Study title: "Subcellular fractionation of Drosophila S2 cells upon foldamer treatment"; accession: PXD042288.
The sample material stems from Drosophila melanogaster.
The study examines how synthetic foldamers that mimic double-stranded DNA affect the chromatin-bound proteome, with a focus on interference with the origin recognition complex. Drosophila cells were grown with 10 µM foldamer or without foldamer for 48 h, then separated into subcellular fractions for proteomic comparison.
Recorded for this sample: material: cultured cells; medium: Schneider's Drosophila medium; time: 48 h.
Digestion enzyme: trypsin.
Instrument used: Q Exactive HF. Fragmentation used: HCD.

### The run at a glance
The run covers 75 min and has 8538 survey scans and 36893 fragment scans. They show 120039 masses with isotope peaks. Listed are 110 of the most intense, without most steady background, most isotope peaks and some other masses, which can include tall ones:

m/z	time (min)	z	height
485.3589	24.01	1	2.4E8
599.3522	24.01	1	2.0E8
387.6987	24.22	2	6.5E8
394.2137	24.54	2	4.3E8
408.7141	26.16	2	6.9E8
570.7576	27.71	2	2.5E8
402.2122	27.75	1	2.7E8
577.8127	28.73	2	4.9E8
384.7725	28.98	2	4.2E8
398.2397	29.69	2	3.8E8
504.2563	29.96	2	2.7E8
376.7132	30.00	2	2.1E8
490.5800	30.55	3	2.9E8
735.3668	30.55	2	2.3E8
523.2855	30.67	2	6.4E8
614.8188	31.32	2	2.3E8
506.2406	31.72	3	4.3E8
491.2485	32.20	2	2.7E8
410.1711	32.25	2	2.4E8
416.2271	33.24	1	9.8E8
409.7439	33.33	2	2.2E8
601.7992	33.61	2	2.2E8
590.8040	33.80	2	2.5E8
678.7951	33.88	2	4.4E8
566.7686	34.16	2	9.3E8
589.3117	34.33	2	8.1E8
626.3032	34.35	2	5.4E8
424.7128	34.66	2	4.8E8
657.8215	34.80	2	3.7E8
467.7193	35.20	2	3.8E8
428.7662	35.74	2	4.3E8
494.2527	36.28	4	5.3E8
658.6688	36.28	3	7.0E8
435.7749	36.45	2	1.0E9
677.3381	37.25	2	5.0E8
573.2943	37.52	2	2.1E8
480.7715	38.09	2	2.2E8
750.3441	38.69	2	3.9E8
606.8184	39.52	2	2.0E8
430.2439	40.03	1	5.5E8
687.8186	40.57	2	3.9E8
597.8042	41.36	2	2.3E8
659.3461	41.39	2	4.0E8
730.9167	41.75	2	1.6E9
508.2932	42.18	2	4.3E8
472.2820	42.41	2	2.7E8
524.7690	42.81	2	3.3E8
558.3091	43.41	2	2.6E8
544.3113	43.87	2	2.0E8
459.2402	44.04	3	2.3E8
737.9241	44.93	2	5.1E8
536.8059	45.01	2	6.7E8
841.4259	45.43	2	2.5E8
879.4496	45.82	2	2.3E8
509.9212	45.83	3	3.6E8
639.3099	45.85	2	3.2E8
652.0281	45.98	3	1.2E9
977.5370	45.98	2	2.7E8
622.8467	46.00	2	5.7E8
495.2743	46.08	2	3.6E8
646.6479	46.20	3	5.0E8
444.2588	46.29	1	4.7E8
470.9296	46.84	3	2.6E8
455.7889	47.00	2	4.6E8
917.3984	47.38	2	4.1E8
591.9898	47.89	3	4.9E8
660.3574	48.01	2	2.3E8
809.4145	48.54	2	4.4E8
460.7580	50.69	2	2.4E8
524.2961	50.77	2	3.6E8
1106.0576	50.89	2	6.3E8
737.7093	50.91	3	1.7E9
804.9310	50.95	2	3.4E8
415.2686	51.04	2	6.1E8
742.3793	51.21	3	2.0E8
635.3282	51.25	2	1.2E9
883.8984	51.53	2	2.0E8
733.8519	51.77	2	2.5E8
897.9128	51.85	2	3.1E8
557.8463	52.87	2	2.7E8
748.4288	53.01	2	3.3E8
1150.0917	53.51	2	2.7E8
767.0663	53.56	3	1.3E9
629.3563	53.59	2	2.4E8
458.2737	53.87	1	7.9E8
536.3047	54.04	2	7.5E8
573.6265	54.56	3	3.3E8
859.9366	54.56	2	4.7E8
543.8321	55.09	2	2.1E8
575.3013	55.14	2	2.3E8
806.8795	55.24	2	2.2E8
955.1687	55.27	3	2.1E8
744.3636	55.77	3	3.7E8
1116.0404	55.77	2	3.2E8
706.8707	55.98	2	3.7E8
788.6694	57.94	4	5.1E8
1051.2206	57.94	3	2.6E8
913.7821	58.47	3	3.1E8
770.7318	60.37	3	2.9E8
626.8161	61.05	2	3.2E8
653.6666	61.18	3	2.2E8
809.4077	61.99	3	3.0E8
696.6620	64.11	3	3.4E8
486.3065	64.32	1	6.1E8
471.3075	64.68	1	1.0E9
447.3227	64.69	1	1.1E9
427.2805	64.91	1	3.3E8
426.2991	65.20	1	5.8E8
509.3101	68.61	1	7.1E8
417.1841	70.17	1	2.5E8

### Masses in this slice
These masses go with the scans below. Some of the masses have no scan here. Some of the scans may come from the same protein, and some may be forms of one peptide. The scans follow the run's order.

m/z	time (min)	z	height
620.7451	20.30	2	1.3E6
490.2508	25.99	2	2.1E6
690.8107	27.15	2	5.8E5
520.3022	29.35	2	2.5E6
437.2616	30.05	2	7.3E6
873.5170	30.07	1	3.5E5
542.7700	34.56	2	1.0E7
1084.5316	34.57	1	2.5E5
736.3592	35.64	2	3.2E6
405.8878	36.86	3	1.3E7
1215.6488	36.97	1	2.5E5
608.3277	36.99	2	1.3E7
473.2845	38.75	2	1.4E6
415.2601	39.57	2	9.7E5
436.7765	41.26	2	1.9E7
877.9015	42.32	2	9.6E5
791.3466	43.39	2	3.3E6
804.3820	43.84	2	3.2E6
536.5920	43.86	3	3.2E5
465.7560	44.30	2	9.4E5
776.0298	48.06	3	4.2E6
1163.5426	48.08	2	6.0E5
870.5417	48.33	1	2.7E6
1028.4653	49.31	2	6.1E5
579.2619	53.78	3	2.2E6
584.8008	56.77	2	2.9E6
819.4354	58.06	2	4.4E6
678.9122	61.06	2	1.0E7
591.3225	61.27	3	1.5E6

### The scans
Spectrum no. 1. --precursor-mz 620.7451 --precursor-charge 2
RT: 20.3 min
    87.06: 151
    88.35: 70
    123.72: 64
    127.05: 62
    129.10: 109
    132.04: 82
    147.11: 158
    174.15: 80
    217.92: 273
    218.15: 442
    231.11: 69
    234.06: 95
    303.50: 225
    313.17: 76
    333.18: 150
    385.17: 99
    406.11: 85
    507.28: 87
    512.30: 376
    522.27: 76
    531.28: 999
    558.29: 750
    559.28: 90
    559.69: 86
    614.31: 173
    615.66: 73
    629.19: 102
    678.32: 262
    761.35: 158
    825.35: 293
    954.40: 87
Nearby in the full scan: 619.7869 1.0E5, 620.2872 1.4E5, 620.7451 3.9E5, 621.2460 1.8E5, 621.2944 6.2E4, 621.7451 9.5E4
Suggested sequence: GDNEM[+15.9949]M[+15.9949]PTDAK
Chance of being right: 0.99
Protein: IP10737p (BcDNA:GH10614, Q4V403)
Fragment ions: 531.28 = y5; 218.15 = y2; 825.35 = y7; 678.32 = y6; 614.31 = y6-CH4SO; 147.11 = y1; 761.35 = y7-CH4SO; 87.06 = immonium N; 333.18 = y3; 129.10 = y1-H2O; 385.17 = internal PTDA; 954.40 = y8

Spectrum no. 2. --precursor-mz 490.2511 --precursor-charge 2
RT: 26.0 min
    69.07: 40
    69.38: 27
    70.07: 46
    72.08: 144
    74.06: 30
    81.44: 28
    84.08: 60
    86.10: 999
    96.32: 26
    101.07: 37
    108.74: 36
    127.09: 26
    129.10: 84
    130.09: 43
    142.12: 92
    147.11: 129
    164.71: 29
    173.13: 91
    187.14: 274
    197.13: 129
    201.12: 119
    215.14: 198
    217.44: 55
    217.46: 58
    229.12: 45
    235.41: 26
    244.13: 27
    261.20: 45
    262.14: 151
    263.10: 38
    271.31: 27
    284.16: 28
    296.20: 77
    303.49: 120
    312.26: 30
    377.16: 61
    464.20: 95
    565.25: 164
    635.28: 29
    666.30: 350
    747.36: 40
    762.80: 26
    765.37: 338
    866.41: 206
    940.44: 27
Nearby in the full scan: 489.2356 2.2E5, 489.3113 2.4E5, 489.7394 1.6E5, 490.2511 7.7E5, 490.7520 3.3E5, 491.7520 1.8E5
Suggested sequence: ITVTTSDDK
Chance of being right: 0.99
Protein: AT13091p (rngo, Q9VXF9)
Fragment ions: 86.10 = immonium L/I; 666.30 = y6; 765.37 = y7; 187.14 = a2; 866.41 = y8; 215.14 = b2; 565.25 = y5; 262.14 = y2; 72.08 = immonium V; 147.11 = y1; 197.13 = b2-H2O; 201.12 = internal TV; 464.20 = y4; 173.13 = internal TV-CO; 129.10 = y1-H2O; 296.20 = b3-H2O; 377.16 = y3; 84.08 = immonium K-NH3; 130.09 = y1-NH3; 747.36 = y7-H2O; 74.06 = immonium T; 244.13 = y2-H2O

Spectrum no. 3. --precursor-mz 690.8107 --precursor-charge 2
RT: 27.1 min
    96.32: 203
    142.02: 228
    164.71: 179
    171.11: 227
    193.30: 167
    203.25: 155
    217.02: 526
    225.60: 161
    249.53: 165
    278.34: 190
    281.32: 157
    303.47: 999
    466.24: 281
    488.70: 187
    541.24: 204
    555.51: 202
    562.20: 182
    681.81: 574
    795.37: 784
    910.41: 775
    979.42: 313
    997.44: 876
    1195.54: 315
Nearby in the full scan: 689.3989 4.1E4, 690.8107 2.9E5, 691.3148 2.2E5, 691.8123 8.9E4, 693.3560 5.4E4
Suggested sequence: QGPTSDGGSQFGSR
Chance of being right: 0.90
Protein: GH21964p (kermit, Q7JX82)
Fragment ions: 997.44 = y10; 795.37 = y8; 910.41 = y9; 681.81 = prec-H2O 2+; 1195.54 = y12; 979.42 = y10-H2O; 466.24 = y4; 541.24 = y11-NH3 2+

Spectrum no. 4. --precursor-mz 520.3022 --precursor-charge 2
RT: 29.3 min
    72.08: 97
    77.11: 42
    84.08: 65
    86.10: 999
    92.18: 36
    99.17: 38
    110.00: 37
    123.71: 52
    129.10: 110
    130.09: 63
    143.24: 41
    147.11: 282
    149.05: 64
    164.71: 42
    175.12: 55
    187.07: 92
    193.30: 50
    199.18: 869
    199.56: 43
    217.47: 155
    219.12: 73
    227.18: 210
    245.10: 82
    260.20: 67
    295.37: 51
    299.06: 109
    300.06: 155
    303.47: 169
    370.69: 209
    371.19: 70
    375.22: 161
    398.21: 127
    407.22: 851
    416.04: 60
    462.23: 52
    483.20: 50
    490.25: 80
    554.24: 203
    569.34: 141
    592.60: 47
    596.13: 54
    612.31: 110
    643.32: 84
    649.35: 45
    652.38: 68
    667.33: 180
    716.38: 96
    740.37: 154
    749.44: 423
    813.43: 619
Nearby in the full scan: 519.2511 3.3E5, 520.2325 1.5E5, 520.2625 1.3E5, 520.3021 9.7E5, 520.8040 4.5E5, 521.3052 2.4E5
Suggested sequence: LIPM[+15.9949]THAIK
Chance of being right: 0.98
Protein: IP10737p (BcDNA:GH10614, Q4V403)
Fragment ions: 86.10 = immonium L/I; 199.18 = a2; 407.22 = y7 2+; 813.43 = y7; 749.44 = y7-CH4SO; 147.11 = y1; 227.18 = b2; 554.24 = internal PM[+15.9949]THA; 667.33 = internal PM[+15.9949]THAI; 375.22 = y7-CH4SO 2+; 569.34 = y5; 398.21 = y7-H2O 2+; 129.10 = y1-H2O; 716.38 = y6; 245.10 = internal PM[+15.9949]; 652.38 = y6-CH4SO; 260.20 = y2; 84.08 = immonium K-NH3; 130.09 = y1-NH3; 483.20 = internal PM[+15.9949]TH

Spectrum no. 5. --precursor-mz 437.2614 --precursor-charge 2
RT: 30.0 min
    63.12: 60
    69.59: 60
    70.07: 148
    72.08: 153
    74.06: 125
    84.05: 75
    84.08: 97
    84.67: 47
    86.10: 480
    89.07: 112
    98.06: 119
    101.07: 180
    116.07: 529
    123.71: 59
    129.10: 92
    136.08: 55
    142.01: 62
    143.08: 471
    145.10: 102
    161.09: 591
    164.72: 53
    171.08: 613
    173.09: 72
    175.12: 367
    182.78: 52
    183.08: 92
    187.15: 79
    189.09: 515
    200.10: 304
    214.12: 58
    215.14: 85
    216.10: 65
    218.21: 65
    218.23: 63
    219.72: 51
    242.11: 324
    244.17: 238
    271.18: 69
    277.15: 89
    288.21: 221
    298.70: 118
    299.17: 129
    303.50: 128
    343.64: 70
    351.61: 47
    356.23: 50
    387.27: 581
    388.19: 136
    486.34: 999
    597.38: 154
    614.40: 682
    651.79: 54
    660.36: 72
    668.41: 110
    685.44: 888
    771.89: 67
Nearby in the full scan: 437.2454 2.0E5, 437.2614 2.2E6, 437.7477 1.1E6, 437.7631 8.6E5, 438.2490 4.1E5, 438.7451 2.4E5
Suggested sequence: STAQVVLR
Chance of being right: 0.99
Protein: IP10737p (BcDNA:GH10614, Q4V403)
Fragment ions: 486.34 = y4; 685.44 = y6; 614.40 = y5; 171.08 = b2-H2O; 161.09 = a2; 387.27 = y3; 189.09 = b2; 86.10 = immonium L/I; 175.12 = y1; 242.11 = b3-H2O; 200.10 = internal AQ; 288.21 = y2; 101.07 = immonium Q; 597.38 = y5-NH3; 72.08 = immonium V; 388.19 = b4; 299.17 = internal AQV; 74.06 = immonium T; 668.41 = y6-NH3; 145.10 = internal TA-CO; 84.05 = immonium Q-NH3; 173.09 = internal TA; 271.18 = y2-NH3

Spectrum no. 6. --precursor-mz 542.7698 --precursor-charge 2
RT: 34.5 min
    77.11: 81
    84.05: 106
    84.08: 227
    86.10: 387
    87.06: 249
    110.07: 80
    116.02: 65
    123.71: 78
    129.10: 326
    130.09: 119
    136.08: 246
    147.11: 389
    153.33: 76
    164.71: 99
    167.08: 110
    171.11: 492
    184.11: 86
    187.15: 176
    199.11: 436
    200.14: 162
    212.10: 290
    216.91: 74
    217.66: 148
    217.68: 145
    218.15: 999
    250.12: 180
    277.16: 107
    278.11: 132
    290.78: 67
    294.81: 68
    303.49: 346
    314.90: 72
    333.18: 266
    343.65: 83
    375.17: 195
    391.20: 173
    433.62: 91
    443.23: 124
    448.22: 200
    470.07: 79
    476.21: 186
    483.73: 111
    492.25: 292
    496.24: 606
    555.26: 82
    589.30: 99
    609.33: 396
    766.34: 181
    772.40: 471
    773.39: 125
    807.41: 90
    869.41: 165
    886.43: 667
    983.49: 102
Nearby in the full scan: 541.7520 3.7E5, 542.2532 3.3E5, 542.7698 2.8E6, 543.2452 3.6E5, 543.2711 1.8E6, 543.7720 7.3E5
Suggested sequence: TPNYIYDAK
Chance of being right: 0.99
Protein: IP10737p (BcDNA:GH10614, Q4V403)
Fragment ions: 218.15 = y2; 886.43 = y7; 496.24 = y4; 171.11 = a2; 772.40 = y6; 199.11 = b2; 609.33 = y5; 147.11 = y1; 86.10 = immonium L/I; 129.10 = y1-H2O; 492.25 = y8 2+; 212.10 = internal PN; 333.18 = y3; 87.06 = immonium N; 136.08 = immonium Y; 84.08 = immonium K-NH3; 448.22 = a4; 375.17 = internal PNY; 476.21 = b4; 766.34 = internal PNYIYD; 250.12 = internal NY-CO; 391.20 = internal NYI; 869.41 = y7-NH3; 200.14 = y2-H2O; 278.11 = internal NY; 130.09 = y1-NH3; 483.73 = y8-NH3 2+; 277.16 = internal YI; 983.49 = y8; 589.30 = b5; 184.11 = internal PN-CO

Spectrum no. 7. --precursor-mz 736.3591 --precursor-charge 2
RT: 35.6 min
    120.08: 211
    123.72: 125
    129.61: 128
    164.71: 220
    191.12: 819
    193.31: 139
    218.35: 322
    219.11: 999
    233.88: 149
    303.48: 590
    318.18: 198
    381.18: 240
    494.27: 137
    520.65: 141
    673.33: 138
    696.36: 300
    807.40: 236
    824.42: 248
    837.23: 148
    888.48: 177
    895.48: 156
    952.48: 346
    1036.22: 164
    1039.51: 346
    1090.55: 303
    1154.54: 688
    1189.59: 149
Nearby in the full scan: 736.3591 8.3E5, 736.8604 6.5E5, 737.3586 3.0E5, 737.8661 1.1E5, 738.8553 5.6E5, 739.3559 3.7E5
Suggested sequence: AFVDSGAQTTIM[+15.9949]SK
Chance of being right: 0.99
Protein: AT13091p (rngo, Q9VXF9)
Fragment ions: 219.11 = b2; 191.12 = a2; 1154.54 = y11; 952.48 = y9; 1039.51 = y10; 696.36 = y6; 824.42 = y7; 381.18 = y3; 807.40 = y7-NH3; 120.08 = immonium F; 318.18 = b3; 888.48 = y9-CH4SO; 494.27 = y4

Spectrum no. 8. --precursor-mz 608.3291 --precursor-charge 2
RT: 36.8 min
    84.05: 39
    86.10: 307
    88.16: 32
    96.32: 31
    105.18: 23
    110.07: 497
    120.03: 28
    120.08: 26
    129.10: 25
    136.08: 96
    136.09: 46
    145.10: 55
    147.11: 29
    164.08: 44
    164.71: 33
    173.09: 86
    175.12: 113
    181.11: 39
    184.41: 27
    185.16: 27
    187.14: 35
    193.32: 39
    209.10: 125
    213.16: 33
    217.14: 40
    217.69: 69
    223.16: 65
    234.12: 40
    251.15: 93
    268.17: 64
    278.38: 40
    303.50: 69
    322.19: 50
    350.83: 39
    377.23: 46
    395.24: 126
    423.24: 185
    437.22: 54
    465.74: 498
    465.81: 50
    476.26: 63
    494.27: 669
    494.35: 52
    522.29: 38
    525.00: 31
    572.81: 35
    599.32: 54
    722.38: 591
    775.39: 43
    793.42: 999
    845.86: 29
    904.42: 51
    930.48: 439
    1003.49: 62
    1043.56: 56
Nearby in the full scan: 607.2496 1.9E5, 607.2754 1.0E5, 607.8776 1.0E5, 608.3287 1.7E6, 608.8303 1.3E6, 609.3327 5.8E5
Suggested sequence: ATLHAIDVGYR
Chance of being right: 0.99
Protein: IP10737p (BcDNA:GH10614, Q4V403)
Fragment ions: 793.42 = y7; 494.27 = b5; 722.38 = b7; 465.74 = y8 2+; 110.07 = immonium H; 930.48 = y8; 86.10 = immonium L/I; 423.24 = b4; 395.24 = a4; 209.10 = internal HA; 175.12 = y1; 136.08 = immonium Y; 251.15 = internal LH; 173.09 = b2; 223.16 = internal LH-CO; 268.17 = b3-H2O; 476.26 = b5-H2O; 1043.56 = y9; 145.10 = a2; 437.22 = internal HAID; 599.32 = prec-H2O 2+; 322.19 = internal LHA; 181.11 = internal HA-CO; 522.29 = y9 2+; 572.81 = y10 2+

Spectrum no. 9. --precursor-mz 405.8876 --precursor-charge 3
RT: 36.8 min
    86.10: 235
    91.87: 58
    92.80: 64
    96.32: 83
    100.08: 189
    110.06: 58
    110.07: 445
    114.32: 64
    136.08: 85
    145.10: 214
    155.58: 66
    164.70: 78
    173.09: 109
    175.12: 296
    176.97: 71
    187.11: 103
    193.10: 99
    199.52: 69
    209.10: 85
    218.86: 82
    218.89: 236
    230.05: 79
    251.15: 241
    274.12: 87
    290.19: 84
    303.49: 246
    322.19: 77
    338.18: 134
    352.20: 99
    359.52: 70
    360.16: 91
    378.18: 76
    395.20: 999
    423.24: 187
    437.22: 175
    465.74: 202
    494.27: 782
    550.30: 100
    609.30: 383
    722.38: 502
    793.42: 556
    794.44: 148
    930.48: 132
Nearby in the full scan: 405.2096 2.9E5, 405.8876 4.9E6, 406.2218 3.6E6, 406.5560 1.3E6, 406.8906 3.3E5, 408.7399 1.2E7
Same neutral mass as scan 8, at another charge and at about the same time. The peaks in common include scan 8's b2, b4, b5, b7, y1, y7, y8 and y8 2+.
Suggested sequence: ATLHAIDVGYR
Chance of being right: 0.99
Protein: IP10737p (BcDNA:GH10614, Q4V403)
Fragment ions: 395.20 = y3; 494.27 = b5; 793.42 = y7; 722.38 = b7; 110.07 = immonium H; 609.30 = y5; 175.12 = y1; 251.15 = internal LH; 86.10 = immonium L/I; 145.10 = a2; 465.74 = y8 2+; 423.24 = b4; 437.22 = internal HAID; 338.18 = y2; 930.48 = y8; 173.09 = b2; 136.08 = immonium Y; 209.10 = internal HA; 322.19 = internal LHA; 378.18 = y3-NH3

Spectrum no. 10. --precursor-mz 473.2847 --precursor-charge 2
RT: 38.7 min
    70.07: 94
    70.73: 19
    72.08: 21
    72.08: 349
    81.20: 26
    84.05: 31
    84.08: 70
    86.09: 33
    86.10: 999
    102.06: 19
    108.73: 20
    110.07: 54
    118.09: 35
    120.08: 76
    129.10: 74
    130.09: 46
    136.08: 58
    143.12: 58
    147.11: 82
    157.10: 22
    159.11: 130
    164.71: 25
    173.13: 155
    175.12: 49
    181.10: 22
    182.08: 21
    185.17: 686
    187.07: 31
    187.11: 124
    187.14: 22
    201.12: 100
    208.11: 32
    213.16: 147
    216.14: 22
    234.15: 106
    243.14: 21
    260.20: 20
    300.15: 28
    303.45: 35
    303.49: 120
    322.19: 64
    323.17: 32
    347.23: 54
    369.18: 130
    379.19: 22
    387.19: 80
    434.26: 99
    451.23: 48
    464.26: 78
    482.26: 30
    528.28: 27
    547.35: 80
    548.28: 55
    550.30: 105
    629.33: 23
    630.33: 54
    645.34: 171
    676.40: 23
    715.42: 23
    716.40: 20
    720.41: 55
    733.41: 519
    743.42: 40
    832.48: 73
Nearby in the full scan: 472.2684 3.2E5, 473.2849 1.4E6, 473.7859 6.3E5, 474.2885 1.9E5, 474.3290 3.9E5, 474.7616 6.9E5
Suggested sequence: LVGEISISK
Chance of being right: 0.99
Protein: SD03973p (Dmel\CG11807, Q7K490)
Fragment ions: 86.10 = immonium L/I; 185.17 = a2; 733.41 = y7; 72.08 = immonium V; 173.13 = internal IS-CO; 213.16 = b2; 234.15 = y2; 201.12 = internal IS; 434.26 = y4; 147.11 = y1; 547.35 = y5; 387.19 = internal GEIS; 129.10 = y1-H2O; 832.48 = y8; 84.08 = immonium K-NH3; 347.23 = y3; 130.09 = y1-NH3; 84.05 = immonium E-H2O; 187.07 = internal GE; 300.15 = internal GEI; 676.40 = y6; 216.14 = y2-H2O; 157.10 = internal VG; 243.14 = internal EI; 102.06 = immonium E

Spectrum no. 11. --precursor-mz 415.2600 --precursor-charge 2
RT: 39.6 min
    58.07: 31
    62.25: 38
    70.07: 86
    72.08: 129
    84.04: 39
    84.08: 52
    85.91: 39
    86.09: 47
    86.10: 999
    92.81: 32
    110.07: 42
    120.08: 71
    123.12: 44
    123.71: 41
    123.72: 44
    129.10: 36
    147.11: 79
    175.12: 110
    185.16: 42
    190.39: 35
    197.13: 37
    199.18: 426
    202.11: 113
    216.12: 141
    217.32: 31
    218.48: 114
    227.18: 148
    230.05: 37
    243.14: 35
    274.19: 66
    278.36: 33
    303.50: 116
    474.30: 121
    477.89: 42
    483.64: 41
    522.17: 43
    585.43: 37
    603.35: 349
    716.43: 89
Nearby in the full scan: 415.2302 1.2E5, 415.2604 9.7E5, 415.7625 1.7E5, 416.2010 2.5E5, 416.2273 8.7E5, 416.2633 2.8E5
Suggested sequence: ILESIVR
Chance of being right: 0.90
Competing matches: LILVESR (0.05)
Different peptides fit this precursor.
Protein: Importin-13 (cdm, Q9VEC5)
Fragment ions (best match): 86.10 = immonium L/I; 199.18 = a2; 603.35 = y5; 227.18 = b2; 72.08 = immonium V; 474.30 = y4; 175.12 = y1; 716.43 = y6; 274.19 = y2; 84.04 = immonium E-H2O; 243.14 = internal LE

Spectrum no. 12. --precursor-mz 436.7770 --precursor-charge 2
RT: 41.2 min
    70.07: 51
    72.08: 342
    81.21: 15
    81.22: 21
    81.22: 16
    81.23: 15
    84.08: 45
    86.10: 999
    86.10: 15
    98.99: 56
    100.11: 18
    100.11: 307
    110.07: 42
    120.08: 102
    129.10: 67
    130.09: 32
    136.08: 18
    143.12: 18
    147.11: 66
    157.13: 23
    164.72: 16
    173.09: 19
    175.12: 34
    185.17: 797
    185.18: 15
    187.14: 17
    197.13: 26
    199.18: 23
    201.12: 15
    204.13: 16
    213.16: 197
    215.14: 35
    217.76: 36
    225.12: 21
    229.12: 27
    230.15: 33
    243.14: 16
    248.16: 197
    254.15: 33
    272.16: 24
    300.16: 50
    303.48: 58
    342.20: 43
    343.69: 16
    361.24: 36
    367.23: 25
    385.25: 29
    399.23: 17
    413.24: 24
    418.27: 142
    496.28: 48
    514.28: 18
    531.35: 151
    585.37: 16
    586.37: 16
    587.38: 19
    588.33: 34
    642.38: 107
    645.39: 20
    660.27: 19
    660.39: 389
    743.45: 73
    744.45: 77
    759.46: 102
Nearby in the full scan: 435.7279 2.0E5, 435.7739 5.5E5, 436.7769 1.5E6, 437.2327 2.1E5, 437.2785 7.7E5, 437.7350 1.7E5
Suggested sequence: LVELGLTK
Chance of being right: 0.99
Protein: IP10737p (BcDNA:GH10614, Q4V403)
Fragment ions: 86.10 = immonium L/I; 185.17 = a2; 660.39 = y6; 72.08 = immonium V; 248.16 = y2; 213.16 = b2; 531.35 = y5; 418.27 = y4; 642.38 = y6-H2O; 759.46 = y7; 129.10 = y1-H2O; 147.11 = y1; 300.16 = internal ELG; 84.08 = immonium K-NH3; 342.20 = b3; 361.24 = y3; 215.14 = internal LT; 230.15 = y2-H2O; 254.15 = internal GLT-H2O; 130.09 = y1-NH3; 385.25 = internal LGLT; 229.12 = internal VE; 197.13 = internal LT-H2O; 413.24 = internal ELGL; 272.16 = internal GLT; 225.12 = internal EL-H2O; 187.14 = internal LT-CO; 399.23 = internal VELG; 243.14 = internal EL; 201.12 = y4-NH3 2+

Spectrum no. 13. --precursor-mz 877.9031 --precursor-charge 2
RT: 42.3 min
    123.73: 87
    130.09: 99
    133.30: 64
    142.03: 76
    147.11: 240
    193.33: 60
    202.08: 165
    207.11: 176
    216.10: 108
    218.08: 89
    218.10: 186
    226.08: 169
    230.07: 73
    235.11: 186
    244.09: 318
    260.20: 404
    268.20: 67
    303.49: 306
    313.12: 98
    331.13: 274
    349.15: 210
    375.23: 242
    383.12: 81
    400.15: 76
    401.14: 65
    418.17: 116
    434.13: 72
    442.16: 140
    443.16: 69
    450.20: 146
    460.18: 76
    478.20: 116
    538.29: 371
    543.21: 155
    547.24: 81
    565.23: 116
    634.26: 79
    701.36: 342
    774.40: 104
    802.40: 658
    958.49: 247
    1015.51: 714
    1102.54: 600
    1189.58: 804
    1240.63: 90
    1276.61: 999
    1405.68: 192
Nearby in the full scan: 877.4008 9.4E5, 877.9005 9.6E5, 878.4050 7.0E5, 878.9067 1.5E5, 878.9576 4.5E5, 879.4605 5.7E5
Suggested sequence: FSNESSSGGVTYYDIK picked at isotope +1
Chance of being right: 0.99
Protein: SD03973p (Dmel\CG11807, Q7K490)
Fragment ions: 1276.61 = y12; 1189.58 = y11; 1015.51 = y9; 802.40 = y6; 1102.54 = y10; 260.20 = y2; 538.29 = y4; 701.36 = y5; 244.09 = internal NE; 958.49 = y8; 375.23 = y3; 147.11 = y1; 349.15 = b3; 235.11 = b2; 207.11 = a2; 226.08 = internal NE-H2O; 202.08 = internal SN; 543.21 = internal TYYD; 450.20 = a4; 442.16 = internal YYD; 565.23 = b5; 478.20 = b4; 216.10 = internal NE-CO; 130.09 = y1-NH3

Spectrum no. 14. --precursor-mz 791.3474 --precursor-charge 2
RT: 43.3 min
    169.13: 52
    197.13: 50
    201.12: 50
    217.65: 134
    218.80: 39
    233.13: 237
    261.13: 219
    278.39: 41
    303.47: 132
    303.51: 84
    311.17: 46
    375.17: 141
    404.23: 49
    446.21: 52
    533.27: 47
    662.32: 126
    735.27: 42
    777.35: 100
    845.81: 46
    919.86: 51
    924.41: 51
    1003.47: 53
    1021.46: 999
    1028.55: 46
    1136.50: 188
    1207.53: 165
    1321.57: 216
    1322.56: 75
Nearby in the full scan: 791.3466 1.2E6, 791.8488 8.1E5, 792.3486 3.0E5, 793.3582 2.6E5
Suggested sequence: M[+15.9949]LNADPFDEETQR
Chance of being right: 0.99
Protein: AT13091p (rngo, Q9VXF9)
Fragment ions: 1021.46 = y8; 233.13 = a2; 261.13 = b2; 1321.57 = y11; 1136.50 = y9; 1207.53 = y10; 375.17 = b3; 662.32 = y5; 777.35 = y6; 1003.47 = y8-H2O; 446.21 = b4; 924.41 = y7; 197.13 = b2-CH4SO; 404.23 = y3; 533.27 = y4; 311.17 = b3-CH4SO

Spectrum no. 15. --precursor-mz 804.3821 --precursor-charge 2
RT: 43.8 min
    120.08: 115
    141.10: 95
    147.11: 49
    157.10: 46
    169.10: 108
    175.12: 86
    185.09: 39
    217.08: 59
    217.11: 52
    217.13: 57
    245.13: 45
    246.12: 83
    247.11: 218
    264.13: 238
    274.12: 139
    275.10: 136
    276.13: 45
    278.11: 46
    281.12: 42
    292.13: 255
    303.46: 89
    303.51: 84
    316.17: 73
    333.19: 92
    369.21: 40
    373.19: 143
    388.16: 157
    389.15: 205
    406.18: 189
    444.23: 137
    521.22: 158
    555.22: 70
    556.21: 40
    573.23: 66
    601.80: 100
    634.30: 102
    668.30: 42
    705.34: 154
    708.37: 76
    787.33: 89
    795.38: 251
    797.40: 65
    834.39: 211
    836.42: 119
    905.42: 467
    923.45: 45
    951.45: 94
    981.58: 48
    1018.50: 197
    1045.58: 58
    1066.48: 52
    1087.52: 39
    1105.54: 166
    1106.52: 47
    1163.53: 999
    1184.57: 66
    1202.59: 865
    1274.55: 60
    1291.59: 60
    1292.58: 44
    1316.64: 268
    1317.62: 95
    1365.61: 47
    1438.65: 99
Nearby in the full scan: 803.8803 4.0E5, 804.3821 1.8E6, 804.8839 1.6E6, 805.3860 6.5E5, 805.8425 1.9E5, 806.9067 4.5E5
Suggested sequence: QYNPSLAEAIDSGDK
Chance of being right: 0.99
Protein: AT13091p (rngo, Q9VXF9)
Fragment ions: 1202.59 = b11; 905.42 = y9; 1316.64 = y13; 292.13 = b2; 795.38 = prec-H2O 2+; 264.13 = a2; 834.39 = y8; 389.15 = b3-NH3; 1018.50 = y10; 406.18 = b3; 1105.54 = y11; 521.22 = y5; 388.16 = b3-H2O; 705.34 = y7; 274.12 = b2-H2O; 275.10 = b2-NH3; 634.30 = y6; 601.80 = y12 2+; 1184.57 = b11-H2O; 573.23 = b5-NH3; 147.11 = y1; 278.11 = internal YN; 157.10 = internal PS-CO; 185.09 = internal PS; 1087.52 = y11-H2O

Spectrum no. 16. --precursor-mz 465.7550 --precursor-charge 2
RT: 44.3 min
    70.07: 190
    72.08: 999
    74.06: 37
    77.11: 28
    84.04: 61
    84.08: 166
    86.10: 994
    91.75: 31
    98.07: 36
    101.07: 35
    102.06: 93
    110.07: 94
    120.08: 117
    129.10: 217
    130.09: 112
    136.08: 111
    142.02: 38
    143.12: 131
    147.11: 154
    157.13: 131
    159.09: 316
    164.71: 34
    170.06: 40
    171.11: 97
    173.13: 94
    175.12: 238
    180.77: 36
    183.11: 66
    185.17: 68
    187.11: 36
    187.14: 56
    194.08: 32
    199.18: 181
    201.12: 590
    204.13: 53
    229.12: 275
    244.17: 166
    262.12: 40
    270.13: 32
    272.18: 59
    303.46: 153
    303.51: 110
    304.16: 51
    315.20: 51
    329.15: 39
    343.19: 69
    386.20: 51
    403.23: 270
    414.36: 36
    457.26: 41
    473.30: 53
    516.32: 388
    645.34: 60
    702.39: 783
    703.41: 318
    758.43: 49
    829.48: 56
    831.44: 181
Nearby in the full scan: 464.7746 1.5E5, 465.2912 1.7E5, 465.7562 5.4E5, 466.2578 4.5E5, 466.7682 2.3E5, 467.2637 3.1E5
Suggested sequence: VEWLVER
Chance of being right: 0.99
Protein: SD03973p (Dmel\CG11807, Q7K490)
Fragment ions: 72.08 = immonium V; 86.10 = immonium L/I; 702.39 = y5; 201.12 = a2; 516.32 = y4; 159.09 = immonium W; 229.12 = b2; 403.23 = y3; 175.12 = y1; 831.44 = y6; 102.06 = immonium E; 343.19 = y5-NH3 2+; 84.04 = immonium E-H2O; 386.20 = y3-NH3; 304.16 = y2

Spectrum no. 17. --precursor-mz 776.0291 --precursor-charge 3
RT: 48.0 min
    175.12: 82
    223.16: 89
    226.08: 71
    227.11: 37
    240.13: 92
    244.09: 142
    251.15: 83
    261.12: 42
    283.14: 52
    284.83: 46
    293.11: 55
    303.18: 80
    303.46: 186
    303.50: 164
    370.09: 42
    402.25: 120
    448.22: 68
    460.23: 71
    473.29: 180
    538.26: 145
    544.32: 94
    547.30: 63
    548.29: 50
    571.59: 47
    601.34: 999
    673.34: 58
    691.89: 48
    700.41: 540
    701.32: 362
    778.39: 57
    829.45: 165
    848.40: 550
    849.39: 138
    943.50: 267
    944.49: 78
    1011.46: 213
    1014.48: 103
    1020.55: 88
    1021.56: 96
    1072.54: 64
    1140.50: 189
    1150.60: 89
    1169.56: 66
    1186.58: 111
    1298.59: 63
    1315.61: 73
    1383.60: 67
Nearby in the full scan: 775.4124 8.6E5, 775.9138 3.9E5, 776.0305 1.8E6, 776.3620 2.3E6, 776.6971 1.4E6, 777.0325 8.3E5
Suggested sequence: HIDTAYFYENENEVGAAVQR
Chance of being right: 0.99
Protein: IP10737p (BcDNA:GH10614, Q4V403)
Fragment ions: 601.34 = y6; 848.40 = b7; 700.41 = y7; 943.50 = y9; 1011.46 = b8; 1140.50 = b9; 473.29 = y4; 829.45 = y8; 538.26 = b5; 244.09 = internal EN; 402.25 = y3; 1186.58 = y11; 544.32 = y5; 223.16 = a2; 251.15 = b2; 175.12 = y1; 303.18 = y2; 226.08 = internal EN-H2O; 1383.60 = b11; 1169.56 = y11-NH3; 1072.54 = y10; 1298.59 = y12-NH3; 293.11 = internal YE

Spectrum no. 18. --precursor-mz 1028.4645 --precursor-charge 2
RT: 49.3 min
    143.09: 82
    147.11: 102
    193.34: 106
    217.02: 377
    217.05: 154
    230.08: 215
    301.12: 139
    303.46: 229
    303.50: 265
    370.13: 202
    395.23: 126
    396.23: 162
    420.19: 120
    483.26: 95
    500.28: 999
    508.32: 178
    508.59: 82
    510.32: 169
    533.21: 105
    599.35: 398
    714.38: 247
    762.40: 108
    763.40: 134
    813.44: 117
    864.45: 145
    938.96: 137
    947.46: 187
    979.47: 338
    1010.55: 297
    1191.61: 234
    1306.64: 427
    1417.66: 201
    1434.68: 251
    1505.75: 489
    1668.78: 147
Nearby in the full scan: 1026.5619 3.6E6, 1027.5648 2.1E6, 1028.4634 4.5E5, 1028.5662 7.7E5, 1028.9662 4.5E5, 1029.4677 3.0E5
Suggested sequence: DNASYAQDYNTVDVPIDR
Chance of being right: 0.99
Protein: SD03973p (Dmel\CG11807, Q7K490)
Fragment ions: 500.28 = y4; 1505.75 = y13; 1306.64 = y11; 599.35 = y5; 1434.68 = y12; 714.38 = y6; 1191.61 = y10; 230.08 = b2; 370.13 = b4-H2O; 1417.66 = y12-NH3; 1668.78 = y14; 301.12 = b3; 813.44 = y7; 533.21 = b5-H2O; 483.26 = y4-NH3

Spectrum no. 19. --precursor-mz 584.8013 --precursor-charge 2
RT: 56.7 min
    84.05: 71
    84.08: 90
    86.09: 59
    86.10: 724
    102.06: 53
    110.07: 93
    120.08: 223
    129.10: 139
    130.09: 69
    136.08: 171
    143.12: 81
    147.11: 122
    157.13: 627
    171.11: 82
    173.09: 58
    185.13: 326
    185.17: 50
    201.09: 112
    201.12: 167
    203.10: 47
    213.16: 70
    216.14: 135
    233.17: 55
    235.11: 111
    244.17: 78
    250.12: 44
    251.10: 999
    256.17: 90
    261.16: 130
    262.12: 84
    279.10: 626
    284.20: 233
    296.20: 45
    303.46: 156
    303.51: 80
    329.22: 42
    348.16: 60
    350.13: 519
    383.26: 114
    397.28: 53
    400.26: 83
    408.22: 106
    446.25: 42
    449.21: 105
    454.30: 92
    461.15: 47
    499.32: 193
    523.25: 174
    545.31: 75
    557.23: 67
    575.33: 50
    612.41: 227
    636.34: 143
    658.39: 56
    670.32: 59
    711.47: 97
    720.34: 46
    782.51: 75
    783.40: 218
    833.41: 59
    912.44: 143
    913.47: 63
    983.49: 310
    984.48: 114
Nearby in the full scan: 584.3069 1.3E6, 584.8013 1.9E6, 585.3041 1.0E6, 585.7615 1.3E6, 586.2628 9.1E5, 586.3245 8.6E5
Suggested sequence: ALAEFLDFNK picked at isotope +1
Chance of being right: 0.90
Protein: SD03973p (Dmel\CG11807, Q7K490)
Fragment ions: 86.10 = immonium L/I; 157.13 = a2; 185.13 = b2; 983.49 = y8; 120.08 = immonium F; 783.40 = y6; 523.25 = y4; 912.44 = y7; 636.34 = y5; 129.10 = y1-H2O; 261.16 = y2; 147.11 = y1; 408.22 = y3; 256.17 = b3; 84.08 = immonium K-NH3; 84.05 = immonium E-H2O; 130.09 = y1-NH3; 348.16 = internal AEF; 102.06 = immonium E

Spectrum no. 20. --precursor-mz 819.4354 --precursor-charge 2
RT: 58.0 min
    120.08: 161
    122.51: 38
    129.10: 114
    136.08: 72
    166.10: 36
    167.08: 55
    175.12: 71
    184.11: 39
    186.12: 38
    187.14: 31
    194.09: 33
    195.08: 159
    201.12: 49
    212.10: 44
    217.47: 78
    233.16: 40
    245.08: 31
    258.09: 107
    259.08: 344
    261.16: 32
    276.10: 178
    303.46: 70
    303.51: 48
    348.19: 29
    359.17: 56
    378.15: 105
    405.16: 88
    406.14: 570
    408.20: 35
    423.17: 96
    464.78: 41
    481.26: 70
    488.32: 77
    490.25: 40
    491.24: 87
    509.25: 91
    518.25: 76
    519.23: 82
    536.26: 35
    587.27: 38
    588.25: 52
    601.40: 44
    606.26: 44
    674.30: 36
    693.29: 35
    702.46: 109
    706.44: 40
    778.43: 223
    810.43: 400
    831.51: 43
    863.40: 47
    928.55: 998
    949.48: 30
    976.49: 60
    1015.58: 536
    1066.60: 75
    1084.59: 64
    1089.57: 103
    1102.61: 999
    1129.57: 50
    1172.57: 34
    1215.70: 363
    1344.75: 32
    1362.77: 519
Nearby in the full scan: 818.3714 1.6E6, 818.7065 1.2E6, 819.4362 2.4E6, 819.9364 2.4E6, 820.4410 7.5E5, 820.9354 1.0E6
Suggested sequence: QM[+15.9949]FLSSPETLSLLR
Chance of being right: 0.99
Protein: AT13091p (rngo, Q9VXF9)
Fragment ions: 1102.61 = y10; 928.55 = y8; 406.14 = b3-NH3; 1015.58 = y9; 1362.77 = y12; 810.43 = prec-H2O 2+; 1215.70 = y11; 259.08 = b2-NH3; 276.10 = b2; 120.08 = immonium F; 702.46 = y6; 258.09 = b2-H2O; 423.17 = b3; 405.16 = b3-H2O; 519.23 = b4-NH3; 488.32 = y4; 518.25 = b4-H2O; 175.12 = y1; 1084.59 = y10-H2O; 359.17 = b3-CH4SO; 201.12 = internal LS; 212.10 = b2-CH4SO; 601.40 = y5; 606.26 = b5-NH3; 464.78 = y8 2+; 233.16 = internal FL-CO; 536.26 = b4; 408.20 = internal M[+15.9949]FL; 693.29 = b6-NH3; 261.16 = internal FL; 1344.75 = y12-H2O; 348.19 = internal FLS

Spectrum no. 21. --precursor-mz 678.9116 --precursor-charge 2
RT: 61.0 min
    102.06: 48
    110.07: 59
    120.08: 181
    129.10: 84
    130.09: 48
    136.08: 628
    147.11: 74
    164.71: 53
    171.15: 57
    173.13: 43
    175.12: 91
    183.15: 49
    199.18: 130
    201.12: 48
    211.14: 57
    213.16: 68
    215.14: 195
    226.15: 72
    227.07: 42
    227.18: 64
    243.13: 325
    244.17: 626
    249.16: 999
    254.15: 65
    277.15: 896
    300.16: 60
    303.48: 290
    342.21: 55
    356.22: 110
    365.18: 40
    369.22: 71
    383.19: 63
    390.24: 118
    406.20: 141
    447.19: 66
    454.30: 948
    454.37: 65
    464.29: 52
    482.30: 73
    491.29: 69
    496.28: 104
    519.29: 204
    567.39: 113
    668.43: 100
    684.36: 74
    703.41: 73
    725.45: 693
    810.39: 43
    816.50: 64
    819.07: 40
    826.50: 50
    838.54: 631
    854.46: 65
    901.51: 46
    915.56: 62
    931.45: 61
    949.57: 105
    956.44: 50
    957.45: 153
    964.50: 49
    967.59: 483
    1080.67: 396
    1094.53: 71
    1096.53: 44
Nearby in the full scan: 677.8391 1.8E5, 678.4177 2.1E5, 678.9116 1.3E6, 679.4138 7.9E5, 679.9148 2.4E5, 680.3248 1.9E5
Suggested sequence: YLIEIGTIPLPK
Chance of being right: 0.99
Protein: IP10737p (BcDNA:GH10614, Q4V403)
Fragment ions: 249.16 = a2; 454.30 = y4; 277.15 = b2; 725.45 = y7; 838.54 = y8; 136.08 = immonium Y; 244.17 = y2; 967.59 = y9; 1080.67 = y10; 243.13 = internal IE; 519.29 = b4; 215.14 = internal TI; 199.18 = internal LI-CO; 390.24 = b3; 567.39 = y5; 356.22 = internal LIE; 949.57 = y9-H2O; 668.43 = y6; 129.10 = y1-H2O; 147.11 = y1; 226.15 = y2-H2O; 369.22 = internal GTIP; 491.29 = a4; 227.18 = internal LI; 300.16 = internal EIG; 211.14 = internal IP; 183.15 = internal IP-CO; 102.06 = immonium E; 130.09 = y1-NH3

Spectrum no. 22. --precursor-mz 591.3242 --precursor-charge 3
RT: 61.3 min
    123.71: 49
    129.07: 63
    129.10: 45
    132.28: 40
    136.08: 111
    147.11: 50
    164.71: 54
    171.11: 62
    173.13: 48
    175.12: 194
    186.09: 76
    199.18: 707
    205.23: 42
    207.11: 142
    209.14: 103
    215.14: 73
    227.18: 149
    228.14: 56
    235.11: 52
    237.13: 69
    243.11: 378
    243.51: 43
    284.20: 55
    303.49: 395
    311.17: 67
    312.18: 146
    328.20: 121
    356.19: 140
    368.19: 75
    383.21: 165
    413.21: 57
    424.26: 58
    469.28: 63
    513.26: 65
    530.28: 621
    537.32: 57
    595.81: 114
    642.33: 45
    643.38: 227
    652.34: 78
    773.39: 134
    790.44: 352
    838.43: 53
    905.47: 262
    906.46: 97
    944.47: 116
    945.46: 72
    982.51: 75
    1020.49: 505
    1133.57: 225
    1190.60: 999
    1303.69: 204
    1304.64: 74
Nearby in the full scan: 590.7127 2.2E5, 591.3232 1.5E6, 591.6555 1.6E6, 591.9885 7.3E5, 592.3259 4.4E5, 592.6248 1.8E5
Suggested sequence: LLGGQIGLDDFIFAHR
Chance of being right: 0.99
Protein: GH21964p (kermit, Q7JX82)
Fragment ions: 1190.60 = y10; 199.18 = a2; 530.28 = y4; 1020.49 = y8; 243.11 = internal GGQ; 790.44 = y6; 905.47 = y7; 1133.57 = y9; 1303.69 = y11; 175.12 = y1; 383.21 = y3; 227.18 = b2; 312.18 = y2; 356.19 = internal LGGQ; 773.39 = y14 2+; 595.81 = y10 2+; 652.34 = y11 2+; 186.09 = internal GQ; 982.51 = b10; 513.26 = y4-NH3; 469.28 = b5; 171.11 = internal LG; 228.14 = internal LGG; 284.20 = b3

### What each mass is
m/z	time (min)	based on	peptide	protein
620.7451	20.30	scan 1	GDNEM[+15.9949]M[+15.9949]PTDAK	IP10737p (Q4V403)
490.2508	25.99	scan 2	ITVTTSDDK	rngo
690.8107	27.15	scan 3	QGPTSDGGSQFGSR	kermit
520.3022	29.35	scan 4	LIPM[+15.9949]THAIK	IP10737p (Q4V403)
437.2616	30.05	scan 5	STAQVVLR	IP10737p (Q4V403)
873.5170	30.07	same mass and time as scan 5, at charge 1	STAQVVLR	IP10737p (Q4V403)
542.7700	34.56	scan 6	TPNYIYDAK	IP10737p (Q4V403)
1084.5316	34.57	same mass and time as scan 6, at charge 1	TPNYIYDAK	IP10737p (Q4V403)
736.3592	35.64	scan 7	AFVDSGAQTTIM[+15.9949]SK	rngo
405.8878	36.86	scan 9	ATLHAIDVGYR	IP10737p (Q4V403)
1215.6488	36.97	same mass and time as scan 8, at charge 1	ATLHAIDVGYR	IP10737p (Q4V403)
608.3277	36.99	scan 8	ATLHAIDVGYR	IP10737p (Q4V403)
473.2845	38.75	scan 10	LVGEISISK	SD03973p (Q7K490)
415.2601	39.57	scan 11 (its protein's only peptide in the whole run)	ILESIVR	cdm (rests on one peptide)
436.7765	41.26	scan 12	LVELGLTK	IP10737p (Q4V403)
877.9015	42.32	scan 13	FSNESSSGGVTYYDIK picked at isotope +1	SD03973p (Q7K490)
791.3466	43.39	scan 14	M[+15.9949]LNADPFDEETQR	rngo
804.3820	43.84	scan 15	QYNPSLAEAIDSGDK	rngo
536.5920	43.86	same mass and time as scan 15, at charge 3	QYNPSLAEAIDSGDK	rngo
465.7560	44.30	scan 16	VEWLVER	SD03973p (Q7K490)
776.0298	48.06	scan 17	HIDTAYFYENENEVGAAVQR	IP10737p (Q4V403)
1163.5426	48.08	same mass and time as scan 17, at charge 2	HIDTAYFYENENEVGAAVQR	IP10737p (Q4V403)
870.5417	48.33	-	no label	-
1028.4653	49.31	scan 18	DNASYAQDYNTVDVPIDR	SD03973p (Q7K490)
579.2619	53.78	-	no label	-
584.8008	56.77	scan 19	ALAEFLDFNK picked at isotope +1	SD03973p (Q7K490)
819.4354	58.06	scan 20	QM[+15.9949]FLSSPETLSLLR	rngo
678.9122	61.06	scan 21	YLIEIGTIPLPK	IP10737p (Q4V403)
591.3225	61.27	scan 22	LLGGQIGLDDFIFAHR	kermit

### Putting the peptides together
- Scans 1, 4, 5, 6, 8, 9, 12, 17 and 21: 8 peptides of IP10737p (BcDNA:GH10614, Q4V403). These scans cover residues 37-67, 126-136, 156-163, 228-236, 247-266 and 301-309 of its 319 residues.
- Scans 2, 7, 14, 15 and 20: 5 peptides of AT13091p (rngo, Q9VXF9). These scans cover residues 3-11, 145-173, 197-209 and 254-267 of its 458 residues.
- Scans 3 and 22: 2 peptides of GH21964p (kermit, Q7JX82). These scans cover residues 11-24 and 107-122 of its 336 residues.
- Scans 10, 13, 16, 18 and 19: 5 peptides of SD03973p (Dmel\CG11807, Q7K490). These scans cover residues 18-33, 39-45, 57-65, 107-116 and 194-211 of its 491 residues.